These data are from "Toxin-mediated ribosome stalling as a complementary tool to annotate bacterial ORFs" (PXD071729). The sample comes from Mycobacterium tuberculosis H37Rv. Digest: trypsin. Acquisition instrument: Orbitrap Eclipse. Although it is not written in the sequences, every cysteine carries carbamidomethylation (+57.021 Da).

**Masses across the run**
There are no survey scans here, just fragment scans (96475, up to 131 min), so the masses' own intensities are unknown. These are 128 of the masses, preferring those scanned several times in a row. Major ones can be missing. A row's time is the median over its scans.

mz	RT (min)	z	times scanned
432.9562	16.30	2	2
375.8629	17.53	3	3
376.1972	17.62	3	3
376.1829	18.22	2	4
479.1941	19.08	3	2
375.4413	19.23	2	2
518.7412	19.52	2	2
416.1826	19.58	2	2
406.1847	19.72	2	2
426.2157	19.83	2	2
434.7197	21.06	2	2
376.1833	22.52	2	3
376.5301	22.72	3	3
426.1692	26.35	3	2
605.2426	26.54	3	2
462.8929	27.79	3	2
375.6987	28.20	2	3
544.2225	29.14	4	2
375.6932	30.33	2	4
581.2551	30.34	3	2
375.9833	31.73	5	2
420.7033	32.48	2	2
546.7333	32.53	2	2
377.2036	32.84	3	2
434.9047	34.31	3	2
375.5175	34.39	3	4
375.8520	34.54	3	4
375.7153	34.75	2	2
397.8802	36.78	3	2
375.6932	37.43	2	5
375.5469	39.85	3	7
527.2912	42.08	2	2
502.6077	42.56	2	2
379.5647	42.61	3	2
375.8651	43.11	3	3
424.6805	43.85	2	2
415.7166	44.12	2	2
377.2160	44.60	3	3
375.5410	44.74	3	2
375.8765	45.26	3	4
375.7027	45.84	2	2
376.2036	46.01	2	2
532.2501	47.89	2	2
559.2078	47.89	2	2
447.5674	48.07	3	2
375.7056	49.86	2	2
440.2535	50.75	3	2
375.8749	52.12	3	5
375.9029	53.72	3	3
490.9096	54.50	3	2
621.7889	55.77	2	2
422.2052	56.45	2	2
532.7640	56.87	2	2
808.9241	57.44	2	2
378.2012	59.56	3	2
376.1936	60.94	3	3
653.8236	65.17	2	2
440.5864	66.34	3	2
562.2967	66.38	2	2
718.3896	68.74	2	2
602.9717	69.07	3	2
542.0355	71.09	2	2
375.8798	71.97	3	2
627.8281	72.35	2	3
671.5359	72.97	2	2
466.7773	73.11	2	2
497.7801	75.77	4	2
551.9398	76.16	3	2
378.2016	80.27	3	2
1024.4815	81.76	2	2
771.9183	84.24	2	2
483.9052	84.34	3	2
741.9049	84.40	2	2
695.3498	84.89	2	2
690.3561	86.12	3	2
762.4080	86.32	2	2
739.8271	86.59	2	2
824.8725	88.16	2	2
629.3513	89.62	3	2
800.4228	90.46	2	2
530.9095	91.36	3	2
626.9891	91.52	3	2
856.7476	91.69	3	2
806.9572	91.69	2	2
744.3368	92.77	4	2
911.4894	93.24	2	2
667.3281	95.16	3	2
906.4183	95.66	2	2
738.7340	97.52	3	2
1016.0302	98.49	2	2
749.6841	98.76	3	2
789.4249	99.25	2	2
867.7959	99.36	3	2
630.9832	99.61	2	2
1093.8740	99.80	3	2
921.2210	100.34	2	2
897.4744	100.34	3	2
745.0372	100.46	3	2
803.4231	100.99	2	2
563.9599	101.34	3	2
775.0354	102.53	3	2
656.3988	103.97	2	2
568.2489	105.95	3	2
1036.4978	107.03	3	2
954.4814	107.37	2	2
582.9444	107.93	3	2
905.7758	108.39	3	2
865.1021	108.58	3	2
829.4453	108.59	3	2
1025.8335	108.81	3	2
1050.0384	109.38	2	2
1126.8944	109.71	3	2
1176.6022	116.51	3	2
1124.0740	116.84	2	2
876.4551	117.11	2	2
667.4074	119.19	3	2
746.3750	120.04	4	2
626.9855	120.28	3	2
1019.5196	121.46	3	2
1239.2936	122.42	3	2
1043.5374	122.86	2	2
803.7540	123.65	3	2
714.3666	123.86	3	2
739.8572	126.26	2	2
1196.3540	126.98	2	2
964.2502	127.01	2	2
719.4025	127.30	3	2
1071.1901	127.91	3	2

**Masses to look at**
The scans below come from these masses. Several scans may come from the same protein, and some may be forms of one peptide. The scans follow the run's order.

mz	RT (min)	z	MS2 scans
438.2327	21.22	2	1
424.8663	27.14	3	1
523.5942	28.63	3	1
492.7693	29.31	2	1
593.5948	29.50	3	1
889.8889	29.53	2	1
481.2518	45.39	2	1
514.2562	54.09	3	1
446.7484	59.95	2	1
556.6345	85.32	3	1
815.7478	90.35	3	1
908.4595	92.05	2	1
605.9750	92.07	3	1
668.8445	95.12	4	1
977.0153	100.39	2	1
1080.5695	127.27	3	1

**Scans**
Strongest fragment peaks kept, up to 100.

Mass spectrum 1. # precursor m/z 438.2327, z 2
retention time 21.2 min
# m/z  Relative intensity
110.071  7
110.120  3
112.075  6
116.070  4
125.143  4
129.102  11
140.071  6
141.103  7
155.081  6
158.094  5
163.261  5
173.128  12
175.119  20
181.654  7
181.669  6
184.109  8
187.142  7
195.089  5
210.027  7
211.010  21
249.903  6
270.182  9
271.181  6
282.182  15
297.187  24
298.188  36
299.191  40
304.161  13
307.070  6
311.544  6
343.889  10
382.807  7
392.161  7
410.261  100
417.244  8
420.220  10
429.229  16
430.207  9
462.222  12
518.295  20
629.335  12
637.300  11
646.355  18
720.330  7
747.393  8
Peak identities: {"175.119": "y1", "304.161": "y2", "417.244": "y3", "518.295": "y4", "646.355": "y5", "747.393": "y6", "158.094": "y1-NH3", "629.335": "y5-NH3", "429.229": "p-H2O++"}
Rank 1: QTQTIER [99%]
From: DUF3039 domain-containing protein (Rv2708c, I6X562)

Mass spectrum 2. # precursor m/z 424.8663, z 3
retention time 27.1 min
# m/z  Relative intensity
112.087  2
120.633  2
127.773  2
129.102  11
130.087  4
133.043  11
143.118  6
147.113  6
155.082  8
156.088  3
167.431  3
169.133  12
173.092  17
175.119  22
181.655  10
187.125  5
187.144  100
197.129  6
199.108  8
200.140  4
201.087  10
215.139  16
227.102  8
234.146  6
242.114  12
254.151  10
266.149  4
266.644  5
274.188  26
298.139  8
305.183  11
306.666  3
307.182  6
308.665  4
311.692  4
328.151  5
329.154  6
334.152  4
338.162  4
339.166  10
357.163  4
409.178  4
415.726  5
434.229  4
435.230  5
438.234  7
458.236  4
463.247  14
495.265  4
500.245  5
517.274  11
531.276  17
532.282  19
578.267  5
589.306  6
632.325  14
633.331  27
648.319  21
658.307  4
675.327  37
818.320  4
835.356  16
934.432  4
Peak identities: {"175.119": "y1", "463.247": "y3", "578.267": "y4", "675.327": "y5", "338.162": "y5++", "835.356": "y6", "934.432": "y7", "155.082": "b2", "242.114": "b3", "339.166": "b4", "438.234": "b5", "658.307": "y5-NH3", "818.320": "y6-NH3", "409.178": "y6-H2O++", "112.087": "imm R-NH3", "133.043": "imm C(cam)"}
Rank 1: PGSPVCPDCKR [99%]
From: DUF3039 domain-containing protein (Rv2708c, I6X562)

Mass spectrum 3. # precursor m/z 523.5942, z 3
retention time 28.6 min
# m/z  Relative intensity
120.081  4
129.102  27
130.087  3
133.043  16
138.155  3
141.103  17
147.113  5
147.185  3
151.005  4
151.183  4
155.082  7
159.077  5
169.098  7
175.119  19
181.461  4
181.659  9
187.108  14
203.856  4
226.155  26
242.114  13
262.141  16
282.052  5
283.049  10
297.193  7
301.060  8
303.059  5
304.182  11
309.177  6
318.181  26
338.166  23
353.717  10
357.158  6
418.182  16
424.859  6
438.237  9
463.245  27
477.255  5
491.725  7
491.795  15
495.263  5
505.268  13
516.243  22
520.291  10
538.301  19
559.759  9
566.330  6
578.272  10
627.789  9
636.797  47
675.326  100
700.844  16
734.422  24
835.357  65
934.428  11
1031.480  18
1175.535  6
Relative to scan 2, the neutral mass is about 296.18 Da heavier. The peaks in common include that scan's y1, y3, y4, y5, y5++, y6 and y7. Shifted by that mass: scan 2's b3 to 538.301 (b6 here), b5 to 734.422 (b8 here).
Peak identities: {"175.119": "y1", "463.245": "y3", "578.272": "y4", "675.326": "y5", "338.166": "y5++", "835.357": "y6", "418.182": "y6++", "934.428": "y7", "1031.480": "y8", "516.243": "y8++", "559.759": "y9++", "1175.535": "y10", "636.797": "y11++", "700.844": "y12++", "169.098": "b2", "297.193": "b3", "538.301": "b6", "318.181": "b7++", "734.422": "b8", "627.789": "y11-H2O++", "520.291": "b6-H2O", "309.177": "b7-H2O++", "141.103": "a2", "155.082": "internal PG", "226.155": "internal PK", "242.114": "internal PGS", "357.158": "internal PVC", "438.237": "internal PGSPV", "133.043": "imm C(cam)"}
Rank 1: APKPGSPVCPDCKR [99%]
From: DUF3039 domain-containing protein (Rv2708c, I6X562)

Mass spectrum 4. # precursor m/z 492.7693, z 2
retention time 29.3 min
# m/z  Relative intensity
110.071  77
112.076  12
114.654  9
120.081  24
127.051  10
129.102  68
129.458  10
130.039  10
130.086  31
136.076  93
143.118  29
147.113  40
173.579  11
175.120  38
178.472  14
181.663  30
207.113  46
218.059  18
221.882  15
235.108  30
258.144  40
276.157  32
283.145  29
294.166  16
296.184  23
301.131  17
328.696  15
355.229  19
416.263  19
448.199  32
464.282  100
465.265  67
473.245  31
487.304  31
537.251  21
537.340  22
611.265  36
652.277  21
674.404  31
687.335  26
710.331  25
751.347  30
Peak identities: {"147.113": "y1", "537.340": "y4", "674.404": "y5", "448.199": "b3", "611.265": "b4", "710.331": "b5", "129.102": "y1-H2O", "130.086": "y1-NH3", "283.145": "a2", "110.071": "imm H", "120.081": "imm F", "136.076": "imm Y"}
Rank 1: YFHYVKK [99%]
From: DUF3039 domain-containing protein (Rv2708c, I6X562)

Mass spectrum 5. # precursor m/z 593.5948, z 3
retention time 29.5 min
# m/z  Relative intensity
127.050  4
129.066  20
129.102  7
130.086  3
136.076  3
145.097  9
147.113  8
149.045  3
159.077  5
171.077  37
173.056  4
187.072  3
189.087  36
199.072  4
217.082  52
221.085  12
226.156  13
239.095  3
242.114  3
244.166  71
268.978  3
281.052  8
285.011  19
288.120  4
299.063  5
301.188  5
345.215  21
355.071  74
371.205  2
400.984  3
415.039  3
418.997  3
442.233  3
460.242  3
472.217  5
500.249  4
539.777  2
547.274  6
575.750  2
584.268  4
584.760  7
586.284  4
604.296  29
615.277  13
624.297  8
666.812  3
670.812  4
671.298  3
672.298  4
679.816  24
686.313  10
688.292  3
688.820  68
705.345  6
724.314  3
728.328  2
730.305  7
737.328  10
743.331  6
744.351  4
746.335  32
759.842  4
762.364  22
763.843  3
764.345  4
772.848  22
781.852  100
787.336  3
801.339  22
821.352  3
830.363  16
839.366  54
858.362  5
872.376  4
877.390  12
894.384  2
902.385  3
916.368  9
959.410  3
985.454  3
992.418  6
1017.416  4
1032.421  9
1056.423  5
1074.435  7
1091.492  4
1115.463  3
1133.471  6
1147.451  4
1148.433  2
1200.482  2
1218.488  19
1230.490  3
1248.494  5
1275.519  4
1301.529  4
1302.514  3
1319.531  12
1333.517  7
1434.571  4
Peak identities: {"147.113": "y1", "244.166": "y2", "345.215": "y3", "460.242": "y4", "547.274": "y5", "604.296": "y6", "705.345": "y7", "762.364": "y8", "877.390": "y9", "992.418": "y10", "1091.492": "y11", "624.297": "y12++", "688.820": "y13++", "746.335": "y14++", "781.852": "y15++", "839.366": "y16++", "217.082": "b2", "288.120": "b3", "688.292": "b6", "902.385": "b8", "1017.416": "b9", "1074.435": "b10", "1319.531": "b13", "1434.571": "b14", "129.102": "y1-H2O", "130.086": "y1-NH3", "226.156": "y2-H2O", "442.233": "y4-H2O", "586.284": "y6-H2O", "744.351": "y8-H2O", "679.816": "y13-H2O++", "737.328": "y14-H2O++", "772.848": "y15-H2O++", "830.363": "y16-H2O++", "199.072": "b2-H2O", "1056.423": "b10-H2O", "1301.529": "b13-H2O", "1302.514": "b13-NH3", "189.087": "a2", "159.077": "internal GT", "173.056": "internal DG", "187.072": "internal DA", "472.217": "internal ADER", "500.249": "internal DERV"}
Rank 1: TDADERVDDGTGSDTPK [99%]
From: DUF3039 domain-containing protein (Rv2708c, I6X562)
Likely co-fragmented peptide: VTLEAGEDHSK, charge 2, m/z 593.29; its peaks: y3 371.205, y5 615.277, y6 672.298, y7 743.331, y8 872.376

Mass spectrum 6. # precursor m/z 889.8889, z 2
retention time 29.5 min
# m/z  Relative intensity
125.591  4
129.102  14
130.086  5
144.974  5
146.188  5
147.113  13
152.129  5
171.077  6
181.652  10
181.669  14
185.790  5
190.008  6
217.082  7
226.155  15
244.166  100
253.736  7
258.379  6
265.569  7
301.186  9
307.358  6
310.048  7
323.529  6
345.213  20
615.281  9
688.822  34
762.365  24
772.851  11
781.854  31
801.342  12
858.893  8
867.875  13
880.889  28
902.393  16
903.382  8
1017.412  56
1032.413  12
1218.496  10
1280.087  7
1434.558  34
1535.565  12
The same neutral mass as scan 5, in a different charge state and at about the same time. Shared peaks include scan 5's b9, b14, y1, y2, y3, y8, y13++ and y15++.
Peak identities: {"147.113": "y1", "244.166": "y2", "345.213": "y3", "762.365": "y8", "688.822": "y13++", "781.854": "y15++", "217.082": "b2", "902.393": "b8", "1017.412": "b9", "1434.558": "b14", "129.102": "y1-H2O", "130.086": "y1-NH3", "226.155": "y2-H2O", "772.851": "y15-H2O++", "880.889": "p-H2O++"}
Rank 1: TDADERVDDGTGSDTPK [90%]
From: DUF3039 domain-containing protein (Rv2708c, I6X562)

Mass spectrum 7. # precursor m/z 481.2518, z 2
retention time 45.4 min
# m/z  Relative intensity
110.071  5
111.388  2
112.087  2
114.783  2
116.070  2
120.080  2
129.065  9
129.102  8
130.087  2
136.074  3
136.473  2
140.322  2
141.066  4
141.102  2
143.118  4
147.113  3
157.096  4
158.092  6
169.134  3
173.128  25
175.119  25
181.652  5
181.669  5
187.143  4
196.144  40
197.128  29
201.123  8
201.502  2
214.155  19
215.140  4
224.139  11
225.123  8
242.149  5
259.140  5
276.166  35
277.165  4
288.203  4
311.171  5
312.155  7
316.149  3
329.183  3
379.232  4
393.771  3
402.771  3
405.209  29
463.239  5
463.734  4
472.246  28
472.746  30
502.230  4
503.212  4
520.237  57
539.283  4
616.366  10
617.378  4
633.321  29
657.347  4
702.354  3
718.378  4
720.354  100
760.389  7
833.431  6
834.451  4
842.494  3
Peak identities: {"175.119": "y1", "276.166": "y2", "405.209": "y3", "520.237": "y4", "633.321": "y5", "720.354": "y6", "833.431": "y7", "242.149": "b2", "329.183": "b3", "158.092": "y1-NH3", "259.140": "y2-NH3", "502.230": "y4-H2O", "503.212": "y4-NH3", "224.139": "b2-H2O", "225.123": "b2-NH3", "311.171": "b3-H2O", "312.155": "b3-NH3", "539.283": "b5-H2O", "214.155": "a2", "472.246": "p-H2O++", "173.128": "internal LS-CO", "201.123": "internal LS", "316.149": "internal SLD", "112.087": "imm R-NH3", "472.746": "p-H2O++ M+1"}
Rank 1: QLSLDETR [99%]
From: Possible PhiRv2 prophage protein (Rv2650c, P71947)

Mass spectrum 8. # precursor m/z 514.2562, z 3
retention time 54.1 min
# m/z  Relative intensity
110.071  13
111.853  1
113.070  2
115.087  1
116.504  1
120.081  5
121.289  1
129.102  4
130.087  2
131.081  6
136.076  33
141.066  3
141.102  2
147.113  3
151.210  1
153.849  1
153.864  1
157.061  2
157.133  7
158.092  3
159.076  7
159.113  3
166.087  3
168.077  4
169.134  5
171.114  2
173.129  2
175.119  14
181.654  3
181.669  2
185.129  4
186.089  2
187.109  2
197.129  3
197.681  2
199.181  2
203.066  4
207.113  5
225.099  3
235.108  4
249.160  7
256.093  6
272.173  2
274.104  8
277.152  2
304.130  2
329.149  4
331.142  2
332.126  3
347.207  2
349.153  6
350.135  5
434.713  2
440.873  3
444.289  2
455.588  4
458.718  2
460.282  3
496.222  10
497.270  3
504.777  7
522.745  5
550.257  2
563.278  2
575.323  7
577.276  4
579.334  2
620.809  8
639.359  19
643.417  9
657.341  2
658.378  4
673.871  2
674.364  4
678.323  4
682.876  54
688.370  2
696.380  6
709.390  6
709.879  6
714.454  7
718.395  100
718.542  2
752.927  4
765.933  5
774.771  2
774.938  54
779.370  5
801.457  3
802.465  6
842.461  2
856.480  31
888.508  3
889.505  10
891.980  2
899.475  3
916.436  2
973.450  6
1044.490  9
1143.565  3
Peak identities: {"175.119": "y1", "577.276": "y4", "678.323": "y5", "779.370": "y6", "916.436": "y7", "458.718": "y7++", "973.450": "y8", "1044.490": "y9", "522.745": "y9++", "1143.565": "y10", "620.809": "y11++", "187.109": "b2", "497.270": "b5", "158.092": "y1-NH3", "563.278": "y10-H2O++", "159.113": "a2", "110.071": "imm H"}
Rank 1: VSNPVAGHTTWTDR [90%]
From: Possible PhiRv2 prophage protein (Rv2650c, P71947)

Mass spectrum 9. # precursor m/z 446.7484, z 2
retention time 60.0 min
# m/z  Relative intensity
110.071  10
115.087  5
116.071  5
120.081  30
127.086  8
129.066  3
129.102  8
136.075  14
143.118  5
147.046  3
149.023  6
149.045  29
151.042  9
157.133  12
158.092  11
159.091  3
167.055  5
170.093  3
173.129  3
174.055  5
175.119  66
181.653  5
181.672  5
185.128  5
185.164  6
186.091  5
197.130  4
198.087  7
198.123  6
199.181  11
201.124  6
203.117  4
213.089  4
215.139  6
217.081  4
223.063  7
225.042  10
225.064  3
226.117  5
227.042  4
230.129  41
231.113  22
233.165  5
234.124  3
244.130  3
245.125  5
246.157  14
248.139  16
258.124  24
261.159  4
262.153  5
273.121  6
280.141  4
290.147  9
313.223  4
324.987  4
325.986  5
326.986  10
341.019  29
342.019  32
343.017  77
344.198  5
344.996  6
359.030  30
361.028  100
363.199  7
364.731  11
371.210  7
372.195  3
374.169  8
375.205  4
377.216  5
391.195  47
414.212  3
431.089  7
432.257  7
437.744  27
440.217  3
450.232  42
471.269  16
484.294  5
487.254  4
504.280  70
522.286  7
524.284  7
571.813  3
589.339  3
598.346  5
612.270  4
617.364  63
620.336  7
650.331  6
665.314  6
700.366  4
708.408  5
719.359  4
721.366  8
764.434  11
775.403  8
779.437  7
Peak identities: {"175.119": "y1", "290.147": "y2", "391.195": "y3", "504.280": "y4", "617.364": "y5", "764.434": "y6", "158.092": "y1-NH3", "273.121": "y2-NH3", "374.169": "y3-NH3", "487.254": "y4-NH3", "244.130": "y4-NH3++", "258.124": "b2-H2O", "371.210": "b3-H2O", "372.195": "b3-NH3", "484.294": "b4-H2O", "700.366": "b6-H2O", "248.139": "a2", "437.744": "p-H2O++", "120.081": "imm F"}
Rank 1: QFIITDR [99%]
From: Possible PhiRv2 prophage protein (Rv2650c, P71947)

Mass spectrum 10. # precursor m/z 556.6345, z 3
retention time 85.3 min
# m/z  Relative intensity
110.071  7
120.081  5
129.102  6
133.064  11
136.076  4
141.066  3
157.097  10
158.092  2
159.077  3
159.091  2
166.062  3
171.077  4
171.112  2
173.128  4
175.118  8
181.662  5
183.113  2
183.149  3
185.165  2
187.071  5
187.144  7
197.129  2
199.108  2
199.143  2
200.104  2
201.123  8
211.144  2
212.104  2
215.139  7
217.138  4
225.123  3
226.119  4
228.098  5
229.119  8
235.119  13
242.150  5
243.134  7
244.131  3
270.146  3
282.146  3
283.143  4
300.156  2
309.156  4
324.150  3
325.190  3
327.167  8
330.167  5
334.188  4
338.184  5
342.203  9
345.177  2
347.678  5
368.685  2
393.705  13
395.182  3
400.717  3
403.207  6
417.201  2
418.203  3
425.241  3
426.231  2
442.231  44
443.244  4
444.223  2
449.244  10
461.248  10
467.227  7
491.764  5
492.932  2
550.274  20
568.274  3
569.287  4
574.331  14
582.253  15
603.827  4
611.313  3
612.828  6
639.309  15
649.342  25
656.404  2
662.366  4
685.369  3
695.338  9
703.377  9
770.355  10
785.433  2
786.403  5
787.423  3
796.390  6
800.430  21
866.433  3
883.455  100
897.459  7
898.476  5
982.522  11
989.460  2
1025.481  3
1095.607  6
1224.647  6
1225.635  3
Peak identities: {"175.118": "y1", "403.207": "y4", "550.274": "y5", "649.342": "y6", "786.403": "y7", "393.705": "y7++", "883.455": "y8", "442.231": "y8++", "982.522": "y9", "491.764": "y9++", "1095.607": "y10", "1224.647": "y11", "612.828": "y11++", "662.366": "y12++", "157.097": "b2", "244.131": "b3", "345.177": "b4", "785.433": "b8", "158.092": "y1-NH3", "866.433": "y8-NH3", "603.827": "y11-H2O++", "226.119": "b3-H2O", "327.167": "b4-H2O", "426.231": "b5-H2O", "129.102": "a2", "173.128": "internal TV-CO", "183.113": "internal TV-H2O", "197.129": "internal VP", "201.123": "internal TV", "215.139": "internal EL-CO", "225.123": "internal EL-H2O", "229.119": "internal VE", "235.119": "internal PH", "243.134": "internal EL", "330.167": "internal TVE", "334.188": "internal VPH", "342.203": "internal VEL", "417.201": "internal STVE", "110.071": "imm H", "120.081": "imm F"}
Rank 1: VGSTVELVPHVFGGNR [99%]
From: Possible PhiRv2 prophage protein (Rv2650c, P71947)
Likely co-fragmented peptide: MLWHAMPPELNTAR, charge 3, m/z 556.28; its peaks: y4 461.248, b4 568.274, y5 574.331, b5 639.309, y6 703.377, y7 800.430

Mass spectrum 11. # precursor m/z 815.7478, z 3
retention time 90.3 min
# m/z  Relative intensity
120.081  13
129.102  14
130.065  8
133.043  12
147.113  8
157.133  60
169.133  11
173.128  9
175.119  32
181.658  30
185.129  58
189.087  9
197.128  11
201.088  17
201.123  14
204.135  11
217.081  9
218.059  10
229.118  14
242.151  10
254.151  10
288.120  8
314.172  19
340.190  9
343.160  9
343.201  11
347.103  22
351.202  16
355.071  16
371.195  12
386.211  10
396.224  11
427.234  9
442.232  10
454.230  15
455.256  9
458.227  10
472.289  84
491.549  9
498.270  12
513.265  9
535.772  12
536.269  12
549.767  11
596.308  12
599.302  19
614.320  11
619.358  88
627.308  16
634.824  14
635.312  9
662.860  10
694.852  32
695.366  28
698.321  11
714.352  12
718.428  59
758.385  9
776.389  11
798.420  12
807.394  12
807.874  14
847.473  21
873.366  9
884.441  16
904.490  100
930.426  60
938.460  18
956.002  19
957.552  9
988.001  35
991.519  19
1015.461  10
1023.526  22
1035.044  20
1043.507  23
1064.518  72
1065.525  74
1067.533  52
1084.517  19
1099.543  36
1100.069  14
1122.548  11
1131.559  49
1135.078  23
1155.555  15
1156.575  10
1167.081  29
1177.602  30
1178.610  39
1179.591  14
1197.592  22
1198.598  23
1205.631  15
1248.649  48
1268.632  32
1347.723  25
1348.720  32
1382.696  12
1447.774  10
Peak identities: {"175.119": "y1", "472.289": "y4", "619.358": "y5", "718.428": "y6", "847.473": "y7", "904.490": "y8", "1064.518": "y9", "1177.602": "y10", "1248.649": "y11", "1347.723": "y12", "185.129": "b2", "314.172": "b3", "549.767": "b11++", "1197.592": "b12", "599.302": "b12++", "1268.632": "b13", "634.824": "b13++", "455.256": "y4-NH3", "351.202": "y6-NH3++", "1122.548": "y21-NH3++", "454.230": "b5-H2O", "1179.591": "b12-H2O", "157.133": "a2", "288.120": "internal AES", "347.103": "internal CGE", "120.081": "imm F", "133.043": "imm C(cam)", "1065.525": "y9 M+1", "1178.610": "y10 M+1", "1198.598": "b12 M+1", "1348.720": "y12 M+1"}
Rank 1: IAESAVM(+15.99)GSHVVALCGEVFPVTR [99%]
From: DUF3039 domain-containing protein (Rv2708c, I6X562)
Likely co-fragmented peptide: AAVEAATVTDSDGNTIDTSEFFGK, charge 3, m/z 816.05; its peaks: y1 147.113, y2 204.135, b3 242.151, b4 371.195, b5 442.232, y4 498.270, b6 513.265, b7 614.320, y6 714.352, y8 930.426, y9 1043.507

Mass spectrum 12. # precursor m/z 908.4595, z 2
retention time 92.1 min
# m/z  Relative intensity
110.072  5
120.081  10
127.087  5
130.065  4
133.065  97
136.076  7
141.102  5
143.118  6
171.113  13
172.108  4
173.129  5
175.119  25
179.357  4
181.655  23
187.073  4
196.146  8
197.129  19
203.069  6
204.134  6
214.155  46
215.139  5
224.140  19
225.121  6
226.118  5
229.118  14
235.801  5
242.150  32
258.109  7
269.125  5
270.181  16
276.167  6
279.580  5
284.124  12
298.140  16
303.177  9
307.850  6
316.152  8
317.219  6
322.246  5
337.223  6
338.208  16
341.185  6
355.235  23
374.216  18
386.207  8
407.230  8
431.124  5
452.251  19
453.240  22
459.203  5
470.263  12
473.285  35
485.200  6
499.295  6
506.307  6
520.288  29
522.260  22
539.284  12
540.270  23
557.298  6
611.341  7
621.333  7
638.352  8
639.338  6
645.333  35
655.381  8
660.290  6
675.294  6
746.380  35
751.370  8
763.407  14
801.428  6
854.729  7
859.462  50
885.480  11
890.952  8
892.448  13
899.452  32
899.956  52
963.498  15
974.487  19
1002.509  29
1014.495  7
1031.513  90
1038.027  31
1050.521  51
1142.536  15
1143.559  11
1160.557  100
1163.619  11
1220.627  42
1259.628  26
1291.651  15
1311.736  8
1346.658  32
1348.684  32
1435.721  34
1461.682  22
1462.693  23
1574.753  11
Peak identities: {"175.119": "y1", "303.177": "y2", "374.216": "y3", "473.285": "y4", "645.333": "y6", "746.380": "y7", "859.462": "y8", "974.487": "y9", "1031.513": "y10", "1160.557": "y11", "1259.628": "y12", "1346.658": "y13", "1461.682": "y14", "1574.753": "y15", "242.150": "b2", "355.235": "b3", "470.263": "b4", "557.298": "b5", "1014.495": "y10-NH3", "1142.536": "y11-H2O", "224.140": "b2-H2O", "225.121": "b2-NH3", "337.223": "b3-H2O", "338.208": "b3-NH3", "452.251": "b4-H2O", "453.240": "b4-NH3", "539.284": "b5-H2O", "540.270": "b5-NH3", "638.352": "b6-H2O", "639.338": "b6-NH3", "214.155": "a2", "899.452": "p-H2O++", "899.956": "p-NH3++", "143.118": "internal VA-CO", "171.113": "internal VA", "187.073": "internal EG", "197.129": "internal LT-H2O", "203.069": "internal DS", "215.139": "internal LT", "229.118": "internal LD", "298.140": "internal LDS-H2O", "316.152": "internal LDS", "1462.693": "y14 M+1"}
Rank 1: QLLDSVEGDLTGDVAQR [99%]
From: Possible PhiRv2 prophage protein (Rv2650c, P71947)

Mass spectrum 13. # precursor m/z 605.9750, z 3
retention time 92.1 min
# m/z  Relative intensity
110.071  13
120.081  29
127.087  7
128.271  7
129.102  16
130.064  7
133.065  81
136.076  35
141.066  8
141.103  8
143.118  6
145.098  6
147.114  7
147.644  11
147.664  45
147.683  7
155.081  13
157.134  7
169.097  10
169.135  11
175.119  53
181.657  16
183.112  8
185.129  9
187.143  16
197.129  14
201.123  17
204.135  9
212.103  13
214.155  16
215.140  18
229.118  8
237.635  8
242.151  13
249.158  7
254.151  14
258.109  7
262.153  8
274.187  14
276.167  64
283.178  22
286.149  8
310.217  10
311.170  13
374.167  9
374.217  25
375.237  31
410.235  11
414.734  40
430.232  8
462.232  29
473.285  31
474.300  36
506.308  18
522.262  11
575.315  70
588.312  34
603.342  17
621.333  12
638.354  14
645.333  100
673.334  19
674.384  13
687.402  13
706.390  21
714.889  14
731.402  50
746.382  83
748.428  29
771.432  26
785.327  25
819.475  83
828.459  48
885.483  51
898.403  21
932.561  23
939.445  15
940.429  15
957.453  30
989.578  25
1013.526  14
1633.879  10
Same neutral mass as scan 12, in a different charge state and at about the same time. Shared peaks include that scan's b2, y1, y3, y4, y6 and y7.
Peak identities: {"175.119": "y1", "374.217": "y3", "473.285": "y4", "588.312": "y5", "645.333": "y6", "746.382": "y7", "430.232": "y8++", "242.151": "b2", "957.453": "b9", "286.149": "y2-NH3", "638.354": "b6-H2O", "939.445": "b9-H2O", "940.429": "b9-NH3", "214.155": "a2"}
Rank 1: QLLDSVEGDLTGDVAQR [99%]
From: Possible PhiRv2 prophage protein (Rv2650c, P71947)
Likely co-fragmented peptide: ILAHAIEAIGPGVLADTR, charge 3, m/z 606.35; its peaks: y2 276.167, y4 462.232, b5 506.308, y5 575.315, y6 674.384, y7 731.402, b8 819.475, y8 828.459, y9 885.483, b9 932.561, b10 989.578

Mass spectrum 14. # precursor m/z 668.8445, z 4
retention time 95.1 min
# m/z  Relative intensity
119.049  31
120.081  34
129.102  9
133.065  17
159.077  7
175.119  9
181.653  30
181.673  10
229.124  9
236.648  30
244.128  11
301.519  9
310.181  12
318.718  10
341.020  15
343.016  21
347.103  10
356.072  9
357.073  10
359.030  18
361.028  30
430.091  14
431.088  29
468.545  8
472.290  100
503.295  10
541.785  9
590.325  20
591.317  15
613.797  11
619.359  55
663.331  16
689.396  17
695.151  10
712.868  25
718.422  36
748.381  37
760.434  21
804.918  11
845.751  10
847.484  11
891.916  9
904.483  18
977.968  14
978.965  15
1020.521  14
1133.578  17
Against scan 11, this peptide measures about 227.13 Da heavier. The peaks in common include that scan's y1, y4, y5, y6 and y8. Moved by the same mass, divided by the ion's charge: scan 11's b11++ to 663.331 (b13++ here), b12++ to 712.868 (b14++ here), b13++ to 748.381 (b15++ here).
Peak identities: {"175.119": "y1", "472.290": "y4", "236.648": "y4++", "619.359": "y5", "310.181": "y5++", "718.422": "y6", "904.483": "y8", "244.128": "b2", "613.797": "b12++", "663.331": "b13++", "712.868": "b14++", "748.381": "b15++", "804.918": "b16++", "977.968": "b19++", "159.077": "internal SA", "347.103": "internal CGE", "120.081": "imm F"}
Rank 1: DKIAESAVMGSHVVALCGEVFPVTR [90%]
From: DUF3039 domain-containing protein (Rv2708c, I6X562)

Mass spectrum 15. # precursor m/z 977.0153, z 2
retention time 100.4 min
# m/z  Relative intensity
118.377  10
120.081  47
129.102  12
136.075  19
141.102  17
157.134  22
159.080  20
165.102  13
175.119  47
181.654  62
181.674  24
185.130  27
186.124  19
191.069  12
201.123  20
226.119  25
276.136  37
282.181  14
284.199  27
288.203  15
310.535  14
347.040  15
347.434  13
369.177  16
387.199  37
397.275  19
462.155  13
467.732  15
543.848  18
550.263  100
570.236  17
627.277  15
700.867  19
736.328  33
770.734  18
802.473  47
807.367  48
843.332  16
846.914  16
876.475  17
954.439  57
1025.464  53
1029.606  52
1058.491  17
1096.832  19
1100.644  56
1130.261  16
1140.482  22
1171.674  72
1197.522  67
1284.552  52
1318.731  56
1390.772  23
Peak identities: {"175.119": "y1", "288.203": "y2", "802.473": "y7", "1029.606": "y9", "1100.644": "y10", "1171.674": "y11", "1318.731": "y12", "276.136": "b2", "120.081": "imm F"}
Rank 1: FQSNSAFAANLSTINVLR [90%]
From: Possible PhiRv2 prophage protein (Rv2650c, P71947)

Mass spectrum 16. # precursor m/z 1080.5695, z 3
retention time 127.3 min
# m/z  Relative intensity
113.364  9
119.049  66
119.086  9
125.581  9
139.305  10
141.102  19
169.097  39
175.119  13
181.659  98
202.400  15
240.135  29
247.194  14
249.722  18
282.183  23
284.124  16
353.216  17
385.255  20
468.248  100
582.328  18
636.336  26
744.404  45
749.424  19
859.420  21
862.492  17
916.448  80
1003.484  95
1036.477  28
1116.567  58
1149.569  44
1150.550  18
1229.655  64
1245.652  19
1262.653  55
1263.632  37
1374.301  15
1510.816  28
Peak identities: {"175.119": "y1", "385.255": "y3", "744.404": "y7", "859.420": "y8", "916.448": "y9", "1003.484": "y10", "1116.567": "y11", "1229.655": "y12", "1510.816": "y15", "1036.477": "b11", "1149.569": "b12", "1262.653": "b13", "582.328": "y5-H2O", "141.102": "internal PA-CO", "169.097": "internal PA", "240.135": "internal PAA", "282.183": "internal IPA", "284.124": "internal DPA", "353.216": "internal IPAA", "468.248": "internal PAALD"}
Rank 1: AM(+15.99)GLVDTAGGFLIPAALDPAILLSGDGSTNPIR [90%]
From: Possible PhiRv2 prophage protein (Rv2650c, P71947)

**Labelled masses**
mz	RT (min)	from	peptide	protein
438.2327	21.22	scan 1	QTQTIER	DUF3039 domain-containing protein (I6X562)
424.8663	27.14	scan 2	PGSPVCPDCKR	DUF3039 domain-containing protein (I6X562)
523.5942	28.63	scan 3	APKPGSPVCPDCKR	DUF3039 domain-containing protein (I6X562)
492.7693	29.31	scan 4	YFHYVKK	DUF3039 domain-containing protein (I6X562)
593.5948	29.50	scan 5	TDADERVDDGTGSDTPK	DUF3039 domain-containing protein (I6X562)
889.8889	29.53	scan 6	TDADERVDDGTGSDTPK	DUF3039 domain-containing protein (I6X562)
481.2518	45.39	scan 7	QLSLDETR	Possible PhiRv2 prophage protein (P71947)
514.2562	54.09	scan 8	VSNPVAGHTTWTDR	Possible PhiRv2 prophage protein (P71947)
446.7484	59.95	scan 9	QFIITDR	Possible PhiRv2 prophage protein (P71947)
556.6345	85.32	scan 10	VGSTVELVPHVFGGNR	Possible PhiRv2 prophage protein (P71947)
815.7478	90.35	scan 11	IAESAVM(+15.99)GSHVVALCGEVFPVTR	DUF3039 domain-containing protein (I6X562)
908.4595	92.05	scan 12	QLLDSVEGDLTGDVAQR	Possible PhiRv2 prophage protein (P71947)
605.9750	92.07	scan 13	QLLDSVEGDLTGDVAQR	Possible PhiRv2 prophage protein (P71947)
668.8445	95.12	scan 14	DKIAESAVMGSHVVALCGEVFPVTR	DUF3039 domain-containing protein (I6X562)
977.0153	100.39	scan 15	FQSNSAFAANLSTINVLR	Possible PhiRv2 prophage protein (P71947)
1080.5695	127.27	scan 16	AM(+15.99)GLVDTAGGFLIPAALDPAILLSGDGSTNPIR	Possible PhiRv2 prophage protein (P71947)

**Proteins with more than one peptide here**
- Scans 1, 2, 3, 4, 5, 6, 11 and 14: 7 peptides of DUF3039 domain-containing protein (Rv2708c, I6X562). These scans cover residues 5-74 of its 82 residues.
- Scans 7, 8, 9, 10, 12, 13, 15 and 16: 7 peptides of Possible PhiRv2 prophage protein (Rv2650c, P71947). These scans cover residues 15-22, 27-43, 158-171, 188-220, 354-371 and 424-446 of its 479 residues.